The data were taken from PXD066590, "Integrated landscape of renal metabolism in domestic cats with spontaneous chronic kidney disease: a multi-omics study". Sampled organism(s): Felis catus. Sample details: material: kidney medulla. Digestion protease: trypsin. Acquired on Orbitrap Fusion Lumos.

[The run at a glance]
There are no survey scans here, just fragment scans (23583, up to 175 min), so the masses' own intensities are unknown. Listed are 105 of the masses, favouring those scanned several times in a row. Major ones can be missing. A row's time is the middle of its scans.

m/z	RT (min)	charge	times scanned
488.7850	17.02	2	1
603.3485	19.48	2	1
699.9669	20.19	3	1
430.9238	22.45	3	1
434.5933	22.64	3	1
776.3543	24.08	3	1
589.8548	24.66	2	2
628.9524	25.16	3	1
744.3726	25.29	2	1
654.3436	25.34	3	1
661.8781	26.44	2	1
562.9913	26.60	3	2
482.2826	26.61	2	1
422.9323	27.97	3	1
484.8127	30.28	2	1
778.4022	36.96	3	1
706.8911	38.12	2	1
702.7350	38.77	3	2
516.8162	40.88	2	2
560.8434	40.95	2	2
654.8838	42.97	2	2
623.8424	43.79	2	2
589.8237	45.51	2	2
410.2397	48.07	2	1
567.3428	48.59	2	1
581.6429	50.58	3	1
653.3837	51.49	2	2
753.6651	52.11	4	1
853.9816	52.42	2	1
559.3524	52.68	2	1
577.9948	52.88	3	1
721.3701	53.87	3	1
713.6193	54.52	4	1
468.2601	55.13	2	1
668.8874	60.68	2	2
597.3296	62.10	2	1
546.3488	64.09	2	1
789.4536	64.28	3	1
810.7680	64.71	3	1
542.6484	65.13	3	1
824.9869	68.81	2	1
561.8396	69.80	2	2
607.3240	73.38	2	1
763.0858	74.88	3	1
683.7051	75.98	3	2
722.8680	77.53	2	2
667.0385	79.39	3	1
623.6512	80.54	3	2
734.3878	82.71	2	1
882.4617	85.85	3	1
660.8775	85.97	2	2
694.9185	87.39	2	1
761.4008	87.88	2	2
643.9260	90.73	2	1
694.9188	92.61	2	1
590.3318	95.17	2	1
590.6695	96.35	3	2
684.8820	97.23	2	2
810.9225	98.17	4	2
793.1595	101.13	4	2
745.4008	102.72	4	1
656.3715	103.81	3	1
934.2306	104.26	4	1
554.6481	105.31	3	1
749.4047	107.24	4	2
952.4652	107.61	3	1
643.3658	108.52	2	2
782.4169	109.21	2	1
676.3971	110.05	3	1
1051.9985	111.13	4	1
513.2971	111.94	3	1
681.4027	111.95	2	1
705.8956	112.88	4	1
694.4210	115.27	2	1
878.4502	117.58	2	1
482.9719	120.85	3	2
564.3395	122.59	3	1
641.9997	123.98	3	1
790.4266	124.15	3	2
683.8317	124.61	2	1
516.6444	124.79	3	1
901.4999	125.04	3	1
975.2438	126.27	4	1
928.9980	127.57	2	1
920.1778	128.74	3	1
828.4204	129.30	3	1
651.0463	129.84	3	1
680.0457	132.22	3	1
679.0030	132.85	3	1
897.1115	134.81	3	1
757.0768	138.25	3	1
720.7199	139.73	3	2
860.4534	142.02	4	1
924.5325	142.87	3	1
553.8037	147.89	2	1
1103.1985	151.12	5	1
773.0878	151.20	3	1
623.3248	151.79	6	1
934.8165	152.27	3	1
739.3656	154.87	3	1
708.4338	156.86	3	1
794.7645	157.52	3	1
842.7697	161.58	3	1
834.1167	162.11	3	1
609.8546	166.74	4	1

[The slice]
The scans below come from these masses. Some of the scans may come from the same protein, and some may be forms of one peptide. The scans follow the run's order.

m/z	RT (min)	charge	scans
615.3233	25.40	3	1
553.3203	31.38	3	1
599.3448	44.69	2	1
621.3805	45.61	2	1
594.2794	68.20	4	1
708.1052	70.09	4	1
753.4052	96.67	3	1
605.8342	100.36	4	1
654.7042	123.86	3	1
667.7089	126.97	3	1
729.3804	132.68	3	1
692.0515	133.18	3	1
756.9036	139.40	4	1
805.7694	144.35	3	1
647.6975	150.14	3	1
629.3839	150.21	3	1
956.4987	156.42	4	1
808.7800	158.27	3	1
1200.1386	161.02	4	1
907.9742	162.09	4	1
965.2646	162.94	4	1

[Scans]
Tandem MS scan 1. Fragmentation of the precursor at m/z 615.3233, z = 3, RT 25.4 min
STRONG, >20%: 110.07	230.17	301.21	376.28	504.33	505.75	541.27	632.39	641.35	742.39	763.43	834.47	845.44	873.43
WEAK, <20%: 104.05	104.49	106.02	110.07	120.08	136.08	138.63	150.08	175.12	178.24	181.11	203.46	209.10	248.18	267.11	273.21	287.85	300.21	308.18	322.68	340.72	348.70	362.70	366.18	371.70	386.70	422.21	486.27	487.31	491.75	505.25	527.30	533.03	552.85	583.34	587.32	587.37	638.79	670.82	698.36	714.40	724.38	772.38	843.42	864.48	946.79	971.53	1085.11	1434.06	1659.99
Sequence: [TMT6plex]-APENTMHAMQQK[TMT6plex] (0.99)
Ion assignments:
- immonium M, 104.05
- immonium H, 110.07
- internal HA-CO, 181.11
- internal HA, 209.10
- tag ion, 230.17
- a1, 273.21
- b1, 301.21
- y1, 376.28
- y6^2, 486.27
- y2-NH3, 487.31
- y2, 504.33
- b7^2, 505.75
- b3, 527.30
- b8^2, 541.27
- y3, 632.39
- b4, 641.35
- b10^2, 670.82
- a5, 714.40
- b5-H2O, 724.38
- b5, 742.39
- y4, 763.43
- y11^2, 772.38
- y5, 834.47
- a6, 845.44
- b6, 873.43
- y6, 971.53

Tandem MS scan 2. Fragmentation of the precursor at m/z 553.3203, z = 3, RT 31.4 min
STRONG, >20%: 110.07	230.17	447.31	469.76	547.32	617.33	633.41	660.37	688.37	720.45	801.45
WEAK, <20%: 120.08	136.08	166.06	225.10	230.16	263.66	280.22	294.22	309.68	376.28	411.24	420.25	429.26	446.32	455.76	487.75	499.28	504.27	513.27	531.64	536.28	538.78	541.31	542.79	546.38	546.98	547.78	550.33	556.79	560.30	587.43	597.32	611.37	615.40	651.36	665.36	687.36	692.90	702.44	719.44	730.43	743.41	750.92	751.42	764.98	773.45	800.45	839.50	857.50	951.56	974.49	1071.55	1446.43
Sequence: [TMT6plex]-GLC[Carbamidomethyl]GAIHSSVAK[TMT6plex] (0.99)
Ion assignments:
- immonium H, 110.07
- internal HS, 225.10
- tag ion, 230.17
- y1, 376.28
- y6-H2O^2, 420.25
- y6^2, 429.26
- y2, 447.31
- b7^2, 469.76
- b8-H2O^2, 504.27
- b8^2, 513.27
- y9-NH3^2, 541.31
- y3, 546.38
- prec-H2O^3, 547.32
- b9-H2O^2, 547.78
- b9^2, 556.79
- b3, 560.30
- b10-H2O^2, 597.32
- y4-H2O, 615.40
- b4, 617.33
- y4, 633.41
- a5, 660.37
- b5, 688.37
- y5-H2O, 702.44
- y5, 720.45
- a6, 773.45
- b6, 801.45
- y6-H2O, 839.50
- y6, 857.50

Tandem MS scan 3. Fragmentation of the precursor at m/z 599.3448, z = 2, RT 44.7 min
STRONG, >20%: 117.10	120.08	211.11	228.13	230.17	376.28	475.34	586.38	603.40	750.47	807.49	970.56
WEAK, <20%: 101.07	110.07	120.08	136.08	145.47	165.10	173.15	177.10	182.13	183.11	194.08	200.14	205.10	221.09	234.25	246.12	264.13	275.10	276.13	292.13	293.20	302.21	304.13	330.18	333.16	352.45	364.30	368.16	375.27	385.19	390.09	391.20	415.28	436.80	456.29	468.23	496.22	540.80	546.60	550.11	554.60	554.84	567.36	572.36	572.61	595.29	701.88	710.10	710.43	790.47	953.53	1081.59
Sequence: VQYGFQVK[TMT6plex] (0.99)
Ion assignments:
- immonium Q, 101.07
- immonium F, 120.08
- immonium Y, 136.08
- internal GF-CO, 177.10
- a2, 200.14
- internal GF, 205.10
- b2-NH3, 211.11
- internal YG, 221.09
- b2, 228.13
- tag ion, 230.17
- internal QY-CO, 264.13
- internal FQ, 276.13
- internal QY, 292.13
- internal GFQ, 333.16
- internal YGF, 368.16
- y1, 376.28
- b3, 391.20
- y2, 475.34
- internal QYGF, 496.22
- y3-NH3, 586.38
- b5, 595.29
- y3, 603.40
- y4, 750.47
- y5-NH3, 790.47
- y5, 807.49
- y6-NH3, 953.53
- y6, 970.56
- y7-NH3, 1081.59

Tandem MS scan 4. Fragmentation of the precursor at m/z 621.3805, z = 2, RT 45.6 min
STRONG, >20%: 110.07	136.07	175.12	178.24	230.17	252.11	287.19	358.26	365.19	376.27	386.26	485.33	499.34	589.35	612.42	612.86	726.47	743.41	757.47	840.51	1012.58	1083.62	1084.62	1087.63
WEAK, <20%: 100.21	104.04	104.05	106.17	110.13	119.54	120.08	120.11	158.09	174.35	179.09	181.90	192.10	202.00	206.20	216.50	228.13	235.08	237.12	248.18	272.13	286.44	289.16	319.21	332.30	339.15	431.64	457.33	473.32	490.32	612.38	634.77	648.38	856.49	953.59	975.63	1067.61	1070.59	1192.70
Sequence: [TMT6plex]-GVLINNINR (0.99)
Ion assignments:
- y1-NH3, 158.09
- y1, 175.12
- tag ion, 230.17
- y2-NH3, 272.13
- b1, 287.19
- y2, 289.16
- a2, 358.26
- b2, 386.26
- b3, 499.34
- prec-H2O^2, 612.38
- b4, 612.42
- prec-NH3^2, 612.86
- b5, 726.47
- y6, 743.41
- b6, 840.51
- y7, 856.49
- b7, 953.59

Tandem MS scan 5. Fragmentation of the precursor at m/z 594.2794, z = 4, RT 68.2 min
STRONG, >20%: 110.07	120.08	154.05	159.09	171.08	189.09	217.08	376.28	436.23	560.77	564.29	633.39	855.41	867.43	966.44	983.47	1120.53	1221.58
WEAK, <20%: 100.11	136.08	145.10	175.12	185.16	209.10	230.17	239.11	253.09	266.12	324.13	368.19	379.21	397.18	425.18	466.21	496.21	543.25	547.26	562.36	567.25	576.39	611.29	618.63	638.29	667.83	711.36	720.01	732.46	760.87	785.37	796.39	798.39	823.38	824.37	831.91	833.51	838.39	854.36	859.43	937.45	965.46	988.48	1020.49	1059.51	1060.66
Sequence: SETADHAAAWLTHQGSFQGGFR (0.99)
Ion assignments:
- immonium H, 110.07
- immonium F, 120.08
- immonium W, 159.09
- y1, 175.12
- a2, 189.09
- internal HA, 209.10
- b2, 217.08
- internal TH, 239.11
- internal DH, 253.09
- internal HQ, 266.12
- internal ADH, 324.13
- y3, 379.21
- internal TADH, 425.18
- y4, 436.23
- y5-NH3, 547.26
- y10^2, 560.77
- y5, 564.29
- y11^2, 611.29
- y12^2, 667.83
- y6, 711.36
- y20^3, 720.01
- y13^2, 760.87
- y14^2, 796.39
- y7, 798.39
- y15^2, 831.91
- y8-NH3, 838.39
- b9, 854.36
- y8, 855.41
- y16^2, 867.43
- y9-H2O, 965.46
- y9-NH3, 966.44
- y9, 983.47
- y10, 1120.53
- y11, 1221.58

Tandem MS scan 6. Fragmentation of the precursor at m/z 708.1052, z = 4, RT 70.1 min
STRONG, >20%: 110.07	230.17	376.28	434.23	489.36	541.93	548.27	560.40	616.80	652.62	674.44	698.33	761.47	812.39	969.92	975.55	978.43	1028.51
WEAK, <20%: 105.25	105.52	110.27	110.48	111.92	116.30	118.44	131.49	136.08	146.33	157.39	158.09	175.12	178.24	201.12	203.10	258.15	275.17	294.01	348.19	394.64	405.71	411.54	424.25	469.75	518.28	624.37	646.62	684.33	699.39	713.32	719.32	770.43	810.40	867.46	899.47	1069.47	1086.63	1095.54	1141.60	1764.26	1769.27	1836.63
Sequence: [TMT6plex]-RGHDDLGDHYLDC[Carbamidomethyl]GDLSNALK[TMT6plex] (0.99)
Ion assignments:
- immonium H, 110.07
- immonium Y, 136.08
- internal LS, 201.12
- tag ion, 230.17
- b4^2, 348.19
- y1, 376.28
- b5^2, 405.71
- b9^3, 411.54
- y2, 489.36
- b12^3, 541.93
- b8^2, 548.27
- y3, 560.40
- b9^2, 616.80
- b15^3, 652.62
- y4, 674.44
- b10^2, 698.33
- b17^3, 719.32
- y5, 761.47
- b5, 810.40
- b12^2, 812.39
- b15-NH3^2, 969.92
- b15^2, 978.43
- b17-H2O^2, 1069.47
- b8, 1095.54

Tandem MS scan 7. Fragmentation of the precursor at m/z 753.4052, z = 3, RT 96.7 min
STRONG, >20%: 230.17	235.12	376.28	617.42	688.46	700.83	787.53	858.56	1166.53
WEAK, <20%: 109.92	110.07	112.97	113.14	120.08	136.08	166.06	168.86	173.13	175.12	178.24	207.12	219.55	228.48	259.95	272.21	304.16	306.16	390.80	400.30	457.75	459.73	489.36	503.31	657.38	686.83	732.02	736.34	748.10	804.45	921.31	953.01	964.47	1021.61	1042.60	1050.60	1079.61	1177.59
Sequence: [TMT6plex]-GLQEFC[Carbamidomethyl]SDPHAVAGALK[TMT6plex] (0.99)
Ion assignments:
- immonium H, 110.07
- immonium F, 120.08
- internal PH-CO, 207.12
- tag ion, 230.17
- internal PH, 235.12
- internal PHA, 306.16
- y1, 376.28
- y2, 489.36
- y4, 617.42
- b4, 657.38
- y5, 688.46
- b10^2, 700.83
- b11^2, 736.34
- y6, 787.53
- b5, 804.45
- y7, 858.56
- b6, 964.47
- b8, 1166.53

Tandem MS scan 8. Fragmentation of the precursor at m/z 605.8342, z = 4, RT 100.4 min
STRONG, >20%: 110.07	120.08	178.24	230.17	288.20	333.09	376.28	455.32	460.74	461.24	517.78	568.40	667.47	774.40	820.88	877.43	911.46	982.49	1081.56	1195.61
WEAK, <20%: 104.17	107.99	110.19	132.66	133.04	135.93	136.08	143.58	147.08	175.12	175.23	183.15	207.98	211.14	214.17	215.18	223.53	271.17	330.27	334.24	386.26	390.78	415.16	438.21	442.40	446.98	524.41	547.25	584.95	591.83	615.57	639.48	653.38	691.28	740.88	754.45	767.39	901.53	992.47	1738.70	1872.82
Sequence: K[TMT6plex]PLVLC[Carbamidomethyl]GDLNVAHEEIDLR (0.99)
Ion assignments:
- immonium H, 110.07
- immonium C(cam), 133.04
- y1, 175.12
- internal PL-CO, 183.15
- internal PL, 211.14
- tag ion, 230.17
- y2-NH3, 271.17
- y2, 288.20
- a1, 330.27
- internal C[Carbamidomethyl]GD, 333.09
- b4^2, 334.24
- b5^2, 390.78
- b2, 455.32
- b3, 568.40
- a4, 639.48
- b4, 667.47
- y13^2, 740.88
- y6, 774.40
- y14^2, 820.88
- y15^2, 877.43
- y7, 911.46
- y8, 982.49
- y9, 1081.56
- y10, 1195.61

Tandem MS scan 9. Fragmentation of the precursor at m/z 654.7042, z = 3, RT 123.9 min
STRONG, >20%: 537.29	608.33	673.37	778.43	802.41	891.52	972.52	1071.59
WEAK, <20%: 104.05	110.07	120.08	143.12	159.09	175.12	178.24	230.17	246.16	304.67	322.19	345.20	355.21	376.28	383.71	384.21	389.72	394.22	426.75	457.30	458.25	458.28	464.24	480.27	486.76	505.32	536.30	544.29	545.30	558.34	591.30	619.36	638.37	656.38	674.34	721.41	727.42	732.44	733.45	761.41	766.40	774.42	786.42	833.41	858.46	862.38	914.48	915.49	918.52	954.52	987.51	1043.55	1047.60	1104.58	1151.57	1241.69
Sequence: [TMT6plex]-NITDELGVLGIAGPHAR (0.99)
Ion assignments:
- immonium H, 110.07
- y1, 175.12
- tag ion, 230.17
- y2, 246.16
- y6^2, 304.67
- y8^2, 389.72
- b2, 457.30
- y4, 480.27
- y5, 537.29
- b3, 558.34
- y6-NH3, 591.30
- y6, 608.33
- b4, 673.37
- y7, 721.41
- y8-NH3, 761.41
- a5, 774.42
- y8, 778.43
- b5, 802.41
- y9, 891.52
- b7, 972.52
- y11, 1047.60
- b8, 1071.59
- b10, 1241.69
Apparently also in the isolation window: [TMT6plex]-EANELQQWINEK[TMT6plex] (3+), giving y1 376.28, y2 505.32, b3 544.29, y3 619.36, y4 732.44, b5 786.42, b6 914.48, y5 918.52

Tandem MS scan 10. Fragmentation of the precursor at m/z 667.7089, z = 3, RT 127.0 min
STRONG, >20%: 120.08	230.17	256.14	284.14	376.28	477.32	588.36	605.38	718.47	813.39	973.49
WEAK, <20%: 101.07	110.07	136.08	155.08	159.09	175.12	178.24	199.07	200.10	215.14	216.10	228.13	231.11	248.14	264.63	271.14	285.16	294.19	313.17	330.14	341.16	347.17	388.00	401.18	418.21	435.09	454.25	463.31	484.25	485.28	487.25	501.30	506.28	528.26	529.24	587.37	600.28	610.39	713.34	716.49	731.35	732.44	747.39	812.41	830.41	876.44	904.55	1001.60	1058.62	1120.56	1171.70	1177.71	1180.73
Sequence: QFAAQANVIGPWIQTK[TMT6plex] (0.99)
Ion assignments:
- a1, 101.07
- immonium F, 120.08
- internal GP, 155.08
- immonium W, 159.09
- internal AQ, 200.10
- tag ion, 230.17
- a2, 248.14
- internal PW-CO, 256.14
- internal AAQ, 271.14
- internal PW, 284.14
- internal ANV, 285.16
- y3-H2O^2, 294.19
- b3-NH3, 330.14
- internal GPW, 341.16
- b3, 347.17
- y1, 376.28
- b4-NH3, 401.18
- b4, 418.21
- internal IGPW, 454.25
- y2, 477.32
- y6^2, 501.30
- b5-H2O, 528.26
- b5-NH3, 529.24
- y3-H2O, 587.37
- y3-NH3, 588.36
- b6-NH3, 600.28
- y3, 605.38
- b7-H2O, 713.34
- y4, 718.47
- b7, 731.35
- b8-H2O, 812.41
- b8-NH3, 813.39
- b8, 830.41
- y5, 904.55
- y6, 1001.60
- y7, 1058.62
- y8, 1171.70

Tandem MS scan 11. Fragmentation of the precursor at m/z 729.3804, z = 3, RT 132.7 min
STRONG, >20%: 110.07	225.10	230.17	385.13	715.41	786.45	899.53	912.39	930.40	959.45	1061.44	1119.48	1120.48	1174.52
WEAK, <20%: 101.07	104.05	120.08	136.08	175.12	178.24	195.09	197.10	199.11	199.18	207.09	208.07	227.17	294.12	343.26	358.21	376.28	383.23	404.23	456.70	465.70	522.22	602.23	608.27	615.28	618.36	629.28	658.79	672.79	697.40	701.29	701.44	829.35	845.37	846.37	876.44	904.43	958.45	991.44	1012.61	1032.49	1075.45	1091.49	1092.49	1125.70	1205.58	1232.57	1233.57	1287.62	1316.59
Sequence: VPTGC[Carbamidomethyl]GEQTMILLAPTLAASR (0.99)
Ion assignments:
- immonium Q, 101.07
- immonium M, 104.05
- y1, 175.12
- y7^2, 358.21
- internal LAPT, 383.23
- y4, 404.23
- internal PTGC[Carbamidomethyl]GE, 602.23
- y6, 618.36
- y7-H2O, 697.40
- b7, 701.29
- y7, 715.41
- y8, 786.45
- b8, 829.35
- y9, 899.53
- b9-H2O, 912.39
- b9, 930.40
- y10, 1012.61
- b10, 1061.44
- y11, 1125.70
- b11, 1174.52
- b12, 1287.62

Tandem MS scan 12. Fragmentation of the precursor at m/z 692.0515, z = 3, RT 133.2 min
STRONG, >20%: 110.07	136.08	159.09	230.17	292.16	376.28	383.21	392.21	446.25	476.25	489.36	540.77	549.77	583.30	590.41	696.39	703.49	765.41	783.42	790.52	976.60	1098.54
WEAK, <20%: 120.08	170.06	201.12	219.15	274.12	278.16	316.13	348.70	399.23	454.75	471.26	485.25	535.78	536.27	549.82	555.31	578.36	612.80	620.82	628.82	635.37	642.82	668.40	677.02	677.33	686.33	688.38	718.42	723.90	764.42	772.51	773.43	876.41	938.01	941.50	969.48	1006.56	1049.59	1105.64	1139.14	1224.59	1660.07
Sequence: [TMT6plex]-TDHLSWEWSLTIK[TMT6plex] (0.99)
Ion assignments:
- immonium H, 110.07
- immonium W, 159.09
- internal LS, 201.12
- tag ion, 230.17
- internal SW, 274.12
- b3^2, 292.16
- internal WE, 316.13
- b4^2, 348.70
- y1, 376.28
- b5-H2O^2, 383.21
- b5^2, 392.21
- b2, 446.25
- b6-H2O^2, 476.25
- b6^2, 485.25
- y2, 489.36
- b7-H2O^2, 540.77
- b7^2, 549.77
- a3, 555.31
- b3, 583.30
- y3, 590.41
- b8^2, 642.82
- a4, 668.40
- b9-H2O^2, 677.33
- b9^2, 686.33
- b4, 696.39
- y4, 703.49
- b5-H2O, 765.41
- y5-H2O, 772.51
- b5, 783.42
- y5, 790.52
- y6, 976.60
- b7, 1098.54
- y7, 1105.64

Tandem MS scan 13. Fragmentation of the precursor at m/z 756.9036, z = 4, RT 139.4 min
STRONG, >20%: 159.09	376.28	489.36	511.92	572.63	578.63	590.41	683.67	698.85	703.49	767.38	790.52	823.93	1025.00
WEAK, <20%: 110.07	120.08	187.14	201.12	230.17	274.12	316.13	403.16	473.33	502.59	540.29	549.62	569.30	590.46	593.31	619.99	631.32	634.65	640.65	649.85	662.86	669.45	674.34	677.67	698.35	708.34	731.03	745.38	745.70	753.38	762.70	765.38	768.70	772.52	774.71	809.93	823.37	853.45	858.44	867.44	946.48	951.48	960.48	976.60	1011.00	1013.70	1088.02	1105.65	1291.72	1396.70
Against scan 12, the neutral mass is about 950.45 Da heavier. The peaks in common include scan 12's y1, y2, y3, y4, y5, y6 and y7. Moved by the same mass, divided by the ion's charge: that scan's b2 to 1396.70 (b8 here), b3^2 to 767.38 (b9^2 here), b4^2 to 823.93 (b10^2 here), b5^2 to 867.44 (b11^2 here), b6^2 to 960.48 (b12^2 here).
Sequence: [TMT6plex]-FTDDDK[TMT6plex]TDHLSWEWSLTIK[TMT6plex] (0.99)
Ion assignments:
- immonium H, 110.07
- immonium F, 120.08
- immonium W, 159.09
- internal LS, 201.12
- tag ion, 230.17
- internal SW, 274.12
- internal WE, 316.13
- y1, 376.28
- internal SWE, 403.16
- y2, 489.36
- b9^3, 511.92
- b10^3, 549.62
- b11^3, 578.63
- y3, 590.41
- b3, 593.31
- b12^3, 640.65
- b13^3, 683.67
- b8^2, 698.85
- y4, 703.49
- b4, 708.34
- b14^3, 745.70
- b9^2, 767.38
- y5-H2O, 772.52
- b15^3, 774.71
- y5, 790.52
- b5, 823.37
- b10^2, 823.93
- b11-H2O^2, 858.44
- b11^2, 867.44
- b12-H2O^2, 951.48
- b12^2, 960.48
- y6, 976.60
- b13^2, 1025.00
- y7, 1105.65
- y8, 1291.72
- b8, 1396.70

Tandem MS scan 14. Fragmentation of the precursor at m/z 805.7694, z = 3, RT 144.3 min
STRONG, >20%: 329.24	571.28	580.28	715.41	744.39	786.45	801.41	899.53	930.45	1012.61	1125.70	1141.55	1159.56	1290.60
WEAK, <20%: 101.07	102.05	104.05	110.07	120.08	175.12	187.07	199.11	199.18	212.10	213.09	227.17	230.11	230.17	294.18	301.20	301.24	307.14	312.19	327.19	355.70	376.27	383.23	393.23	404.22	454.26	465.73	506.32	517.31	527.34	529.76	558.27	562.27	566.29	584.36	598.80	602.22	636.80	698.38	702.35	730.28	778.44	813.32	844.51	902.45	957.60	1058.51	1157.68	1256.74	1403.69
Compared with scan 11, this peptide measures about 229.17 Da heavier. Shared peaks include that scan's y1, y4, y7, y8, y9, y10 and y11. Moved by the same mass: scan 11's b7 to 930.45, b8 to 1058.51, b9 to 1159.56, b10 to 1290.60, b11 to 1403.69.
Sequence: [TMT6plex]-VPTGC[Carbamidomethyl]GEQTMILLAPTLAASR (0.99)
Ion assignments:
- immonium Q, 101.07
- immonium E, 102.05
- immonium M, 104.05
- y1, 175.12
- internal GE, 187.07
- internal PT, 199.11
- internal IL-CO, 199.18
- internal QT-H2O, 212.10
- internal IL, 227.17
- internal QT, 230.11
- tag ion, 230.17
- internal PTL-H2O, 294.18
- a1, 301.24
- internal PTL, 312.19
- b1, 329.24
- internal LAPT, 383.23
- y4, 404.22
- internal PTLAA, 454.26
- y5, 517.31
- b3, 527.34
- b4, 584.36
- internal PTGC[Carbamidomethyl]GE, 602.22
- y7-NH3, 698.38
- y7, 715.41
- b5, 744.39
- y8, 786.45
- b6, 801.41
- y9, 899.53
- a7, 902.45
- b7, 930.45
- y10, 1012.61
- b8, 1058.51
- y11, 1125.70
- b9-H2O, 1141.55
- b9, 1159.56
- y12, 1256.74
- b10, 1290.60
- b11, 1403.69

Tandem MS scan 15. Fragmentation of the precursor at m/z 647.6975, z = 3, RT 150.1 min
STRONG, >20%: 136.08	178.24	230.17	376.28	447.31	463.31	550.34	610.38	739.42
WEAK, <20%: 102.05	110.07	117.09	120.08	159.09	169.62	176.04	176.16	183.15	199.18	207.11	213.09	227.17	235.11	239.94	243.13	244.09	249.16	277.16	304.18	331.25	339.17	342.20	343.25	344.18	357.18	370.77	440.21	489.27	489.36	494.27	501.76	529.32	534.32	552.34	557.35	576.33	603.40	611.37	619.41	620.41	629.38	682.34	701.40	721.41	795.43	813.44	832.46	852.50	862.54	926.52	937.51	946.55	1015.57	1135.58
Sequence: LLETIDQLYLEYAK[TMT6plex] (0.99)
Ion assignments:
- immonium E, 102.05
- immonium Y, 136.08
- a2, 199.18
- internal YA-CO, 207.11
- b2, 227.17
- tag ion, 230.17
- internal YA, 235.11
- internal LE, 243.13
- internal DQ, 244.09
- internal LY-CO, 249.16
- internal LY, 277.16
- internal LET, 344.18
- internal IDQ, 357.18
- y1, 376.28
- y2, 447.31
- b5-H2O, 552.34
- y3, 610.38
- y4-H2O, 721.41
- y4, 739.42
- b7-H2O, 795.43
- b7, 813.44
- y5, 852.50
- b8, 926.52
- y6, 1015.57

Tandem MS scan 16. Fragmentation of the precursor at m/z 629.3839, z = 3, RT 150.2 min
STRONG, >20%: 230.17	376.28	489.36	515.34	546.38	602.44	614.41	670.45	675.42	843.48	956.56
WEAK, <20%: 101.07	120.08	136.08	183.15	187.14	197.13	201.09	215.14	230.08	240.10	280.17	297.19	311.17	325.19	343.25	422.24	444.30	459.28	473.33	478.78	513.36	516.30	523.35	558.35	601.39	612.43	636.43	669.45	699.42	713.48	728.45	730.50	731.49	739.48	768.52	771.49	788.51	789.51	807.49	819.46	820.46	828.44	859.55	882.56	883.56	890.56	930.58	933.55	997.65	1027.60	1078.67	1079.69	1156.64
Sequence: [TMT6plex]-ITAVNDIAEQLLK[TMT6plex] (0.99)
Ion assignments:
- immonium Q, 101.07
- internal AE, 201.09
- internal ND, 230.08
- tag ion, 230.17
- b1, 343.25
- y1, 376.28
- b2, 444.30
- y2, 489.36
- b3, 515.34
- y3, 602.44
- b4, 614.41
- y4-NH3, 713.48
- b5, 728.45
- y4, 730.50
- b6, 843.48
- y5, 859.55
- y6, 930.58
- b7, 956.56
- b8, 1027.60
- b9, 1156.64

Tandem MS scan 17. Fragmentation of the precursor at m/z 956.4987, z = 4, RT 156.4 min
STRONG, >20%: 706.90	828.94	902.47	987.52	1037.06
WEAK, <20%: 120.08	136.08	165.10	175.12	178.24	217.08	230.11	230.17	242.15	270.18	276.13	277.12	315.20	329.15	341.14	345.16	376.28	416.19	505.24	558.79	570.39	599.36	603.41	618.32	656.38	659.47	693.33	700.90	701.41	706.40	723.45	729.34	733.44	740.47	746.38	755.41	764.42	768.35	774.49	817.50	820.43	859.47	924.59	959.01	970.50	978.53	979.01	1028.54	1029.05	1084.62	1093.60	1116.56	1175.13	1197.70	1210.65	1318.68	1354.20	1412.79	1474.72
Sequence: FQSAAIGALQEASEAYLVGLFEDTNLC[Carbamidomethyl]AIHAK[TMT6plex]R (0.99)
Ion assignments:
- immonium F, 120.08
- immonium Y, 136.08
- y1, 175.12
- internal SE, 217.08
- internal SAA, 230.11
- tag ion, 230.17
- internal LQ, 242.15
- internal LVG, 270.18
- b2, 276.13
- internal FE, 277.12
- internal QEA, 329.15
- b3-H2O, 345.16
- b4-H2O, 416.19
- b5, 505.24
- y8^2, 599.36
- y3, 603.41
- b6, 618.32
- y9^2, 656.38
- y10^2, 706.90
- y4-NH3, 723.45
- y4, 740.47
- b8, 746.38
- y11-H2O^2, 755.41
- y11^2, 764.42
- y12-NH3^2, 820.43
- y12^2, 828.94
- b9, 859.47
- y13^2, 902.47
- y6, 924.59
- y14^2, 959.01
- b10-NH3, 970.50
- y15-H2O^2, 978.53
- y15-NH3^2, 979.01
- b10, 987.52
- y16-NH3^2, 1028.54
- y16-NH3^2 13C, 1029.05
- y16^2, 1037.06
- y7, 1084.62
- y17^2, 1093.60
- b11, 1116.56
- y18^2, 1175.13
- y8, 1197.70
- y19^2, 1210.65
- y21^2, 1318.68
- y22^2, 1354.20
- y10, 1412.79
- b15, 1474.72

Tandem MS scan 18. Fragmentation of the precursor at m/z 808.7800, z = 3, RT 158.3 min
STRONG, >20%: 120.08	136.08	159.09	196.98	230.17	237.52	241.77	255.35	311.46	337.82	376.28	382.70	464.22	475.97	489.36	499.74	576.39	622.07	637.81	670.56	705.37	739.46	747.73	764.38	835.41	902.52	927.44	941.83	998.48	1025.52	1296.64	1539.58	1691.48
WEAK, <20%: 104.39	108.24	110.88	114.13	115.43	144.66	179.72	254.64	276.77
Sequence: [TMT6plex]-NYQEYALANIIYYSLK[TMT6plex] (0.99)
Ion assignments:
- immonium Y, 136.08
- tag ion, 230.17
- y1, 376.28
- y2, 489.36
- y3, 576.39
- y4, 739.46
- b4, 764.38
- y5, 902.52
- b5, 927.44
- b6, 998.48
- b9, 1296.64

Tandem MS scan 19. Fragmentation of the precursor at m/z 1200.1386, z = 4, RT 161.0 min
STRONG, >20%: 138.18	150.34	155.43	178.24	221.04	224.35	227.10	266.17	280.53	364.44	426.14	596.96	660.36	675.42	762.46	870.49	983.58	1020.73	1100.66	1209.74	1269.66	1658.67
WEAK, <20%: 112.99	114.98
Sequence: [TMT6plex]-EGPFPLILLPQFGGYWIEGTNHEITSIPETEPLQSPTTK[TMT6plex] picked at isotope +2 (0.60)
Ion assignments:
- internal PE, 227.10
- b4, 660.36
- y4, 675.42
- y5, 762.46
- b6, 870.49
- b7, 983.58
- y8, 1100.66
- b9, 1209.74

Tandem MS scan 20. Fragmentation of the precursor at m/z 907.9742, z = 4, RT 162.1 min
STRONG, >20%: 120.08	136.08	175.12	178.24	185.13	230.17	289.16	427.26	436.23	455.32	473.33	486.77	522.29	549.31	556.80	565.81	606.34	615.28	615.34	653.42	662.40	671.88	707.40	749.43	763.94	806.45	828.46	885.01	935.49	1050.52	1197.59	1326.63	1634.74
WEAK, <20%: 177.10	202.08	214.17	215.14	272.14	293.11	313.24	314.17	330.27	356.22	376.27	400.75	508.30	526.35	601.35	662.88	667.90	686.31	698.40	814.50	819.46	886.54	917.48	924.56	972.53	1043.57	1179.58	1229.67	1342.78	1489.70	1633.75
Sequence: [TMT6plex]-KPPTFGDASVIALELLNSGYEFDEGSIIFNR (0.70); else K[TMT6plex]PPTFGDASVIALELLNSGYEFDEGSIIFNR (0.30)
Same sequence; the site is what is uncertain.
Ion assignments for the first candidate:
- immonium F, 120.08
- immonium Y, 136.08
- y1, 175.12
- internal IA, 185.13
- internal NS, 202.08
- tag ion, 230.17
- y2-NH3, 272.14
- y2, 289.16
- internal YE, 293.11
- internal ALE, 314.17
- a1, 330.27
- internal LEL, 356.22
- b5^2, 400.75
- internal IALE, 427.26
- y3, 436.23
- b2, 455.32
- b7^2, 486.77
- b8^2, 522.29
- y4, 549.31
- b9-H2O^2, 556.80
- b9^2, 565.81
- b10-H2O^2, 606.34
- internal PPTFGD, 615.28
- b10^2, 615.34
- b4, 653.42
- y5, 662.40
- b11-H2O^2, 662.88
- b11^2, 671.88
- b12-H2O^2, 698.40
- b12^2, 707.40
- y6, 749.43
- b13^2, 763.94
- y7, 806.45
- b14-H2O^2, 819.46
- b14^2, 828.46
- b15^2, 885.01
- y8-H2O, 917.48
- y8, 935.49
- b8, 1043.57
- y9, 1050.52
- y10-H2O, 1179.58
- y10, 1197.59
- b10, 1229.67
- y11, 1326.63
- y12, 1489.70
- y14, 1633.75
- y14 13C, 1634.74

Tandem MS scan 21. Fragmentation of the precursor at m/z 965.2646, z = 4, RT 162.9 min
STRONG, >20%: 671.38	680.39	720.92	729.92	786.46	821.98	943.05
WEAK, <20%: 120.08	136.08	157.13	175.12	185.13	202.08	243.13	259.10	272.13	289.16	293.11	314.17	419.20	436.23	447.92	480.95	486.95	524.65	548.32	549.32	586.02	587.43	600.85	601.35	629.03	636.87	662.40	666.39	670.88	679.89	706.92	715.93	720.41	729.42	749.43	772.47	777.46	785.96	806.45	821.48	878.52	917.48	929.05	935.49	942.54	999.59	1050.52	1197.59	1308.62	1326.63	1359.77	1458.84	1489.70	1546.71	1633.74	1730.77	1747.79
Sequence: [TMT6plex]-K[TMT6plex]PPTFGDASVIALELLNSGYEFDEGSIIFNR (0.99)
Ion assignments:
- immonium F, 120.08
- immonium Y, 136.08
- internal IA-CO, 157.13
- y1, 175.12
- internal IA, 185.13
- internal NS, 202.08
- internal LE, 243.13
- internal NSG, 259.10
- y2-NH3, 272.13
- y2, 289.16
- internal YE, 293.11
- internal ALE, 314.17
- y3-NH3, 419.20
- y3, 436.23
- y4, 549.32
- b1, 587.43
- b7^2, 601.35
- b8^2, 636.87
- y5, 662.40
- b9-H2O^2, 671.38
- b9^2, 680.39
- b10-H2O^2, 720.92
- b10^2, 729.92
- y6, 749.43
- b11-H2O^2, 777.46
- b11^2, 786.46
- y7, 806.45
- b12^2, 821.98
- b13^2, 878.52
- y8-H2O, 917.48
- y8, 935.49
- b14^2, 943.05
- b15^2, 999.59
- y9, 1050.52
- y10, 1197.59
- y11-H2O, 1308.62
- y11, 1326.63
- b9, 1359.77
- b10, 1458.84
- y12, 1489.70
- y13, 1546.71
- y14, 1633.74
- y15-NH3, 1730.77
- y15, 1747.79

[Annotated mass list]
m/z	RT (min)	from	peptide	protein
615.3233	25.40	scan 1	[TMT6plex]-APENTMHAMQQK[TMT6plex]	ACTN1
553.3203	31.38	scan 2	[TMT6plex]-GLC[Carbamidomethyl]GAIHSSVAK[TMT6plex]	ATP5F1C
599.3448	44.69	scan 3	VQYGFQVK[TMT6plex]	C4a anaphylatoxin (A0ABI7YU38)
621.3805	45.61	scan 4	[TMT6plex]-GVLINNINR	EIF2S1
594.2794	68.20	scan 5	SETADHAAAWLTHQGSFQGGFR	C4a anaphylatoxin (A0ABI7YU38)
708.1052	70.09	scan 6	[TMT6plex]-RGHDDLGDHYLDC[Carbamidomethyl]GDLSNALK[TMT6plex]	GPS1
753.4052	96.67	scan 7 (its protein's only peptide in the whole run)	[TMT6plex]-GLQEFC[Carbamidomethyl]SDPHAVAGALK[TMT6plex]	SH3BP1 (rests on one peptide)
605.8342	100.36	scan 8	K[TMT6plex]PLVLC[Carbamidomethyl]GDLNVAHEEIDLR	APEX1
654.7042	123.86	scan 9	[TMT6plex]-NITDELGVLGIAGPHAR	DMGDH
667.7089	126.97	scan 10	QFAAQANVIGPWIQTK[TMT6plex]	ACTN1
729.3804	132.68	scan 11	VPTGC[Carbamidomethyl]GEQTMILLAPTLAASR	C4a anaphylatoxin (A0ABI7YU38)
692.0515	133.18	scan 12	[TMT6plex]-TDHLSWEWSLTIK[TMT6plex]	ARHGDIA
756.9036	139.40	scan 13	[TMT6plex]-FTDDDK[TMT6plex]TDHLSWEWSLTIK[TMT6plex]	ARHGDIA
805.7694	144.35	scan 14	[TMT6plex]-VPTGC[Carbamidomethyl]GEQTMILLAPTLAASR	C4a anaphylatoxin (A0ABI7YU38)
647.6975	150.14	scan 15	LLETIDQLYLEYAK[TMT6plex]	ACTN1
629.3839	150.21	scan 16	[TMT6plex]-ITAVNDIAEQLLK[TMT6plex]	SPTBN2
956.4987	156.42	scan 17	FQSAAIGALQEASEAYLVGLFEDTNLC[Carbamidomethyl]AIHAK[TMT6plex]R	a variant or close relative of Core Histone H2A/H2B/H3 domain-containing protein (A0ABI7YTW4)
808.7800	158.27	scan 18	[TMT6plex]-NYQEYALANIIYYSLK[TMT6plex]	ATP5F1C
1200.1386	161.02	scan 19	[TMT6plex]-EGPFPLILLPQFGGYWIEGTNHEITSIPETEPLQSPTTK[TMT6plex] picked at isotope +2 (uncertain)	RAP1GAP, if the peptide is right
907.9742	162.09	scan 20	[TMT6plex]-KPPTFGDASVIALELLNSGYEFDEGSIIFNR (site uncertain)	ATP5F1C
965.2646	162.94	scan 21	[TMT6plex]-K[TMT6plex]PPTFGDASVIALELLNSGYEFDEGSIIFNR	ATP5F1C

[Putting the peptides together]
- Scans 1, 10 and 15: 3 peptides of Actinin alpha 1 (ACTN1, A0ABI8ADT8). These scans cover residues 310-321, 512-525 and 643-658 of its 923 residues.
- Scans 2, 18, 20 and 21: 3 peptides of ATP synthase subunit gamma (ATP5F1C, A0ABI7YGW2). These scans cover residues 101-112, 159-189 and 228-243 of its 298 residues.
- Scans 3, 5, 11 and 14: 3 peptides of C4a anaphylatoxin (A0ABI7YU38). These scans cover residues 1110-1130, 1383-1404 and 1727-1734 of its 1848 residues.
- Scans 12 and 13: 2 peptides of Rho GDP-dissociation inhibitor 1 (ARHGDIA, A0ABI7YR66). These scans cover residues 237-255 of its 260 residues.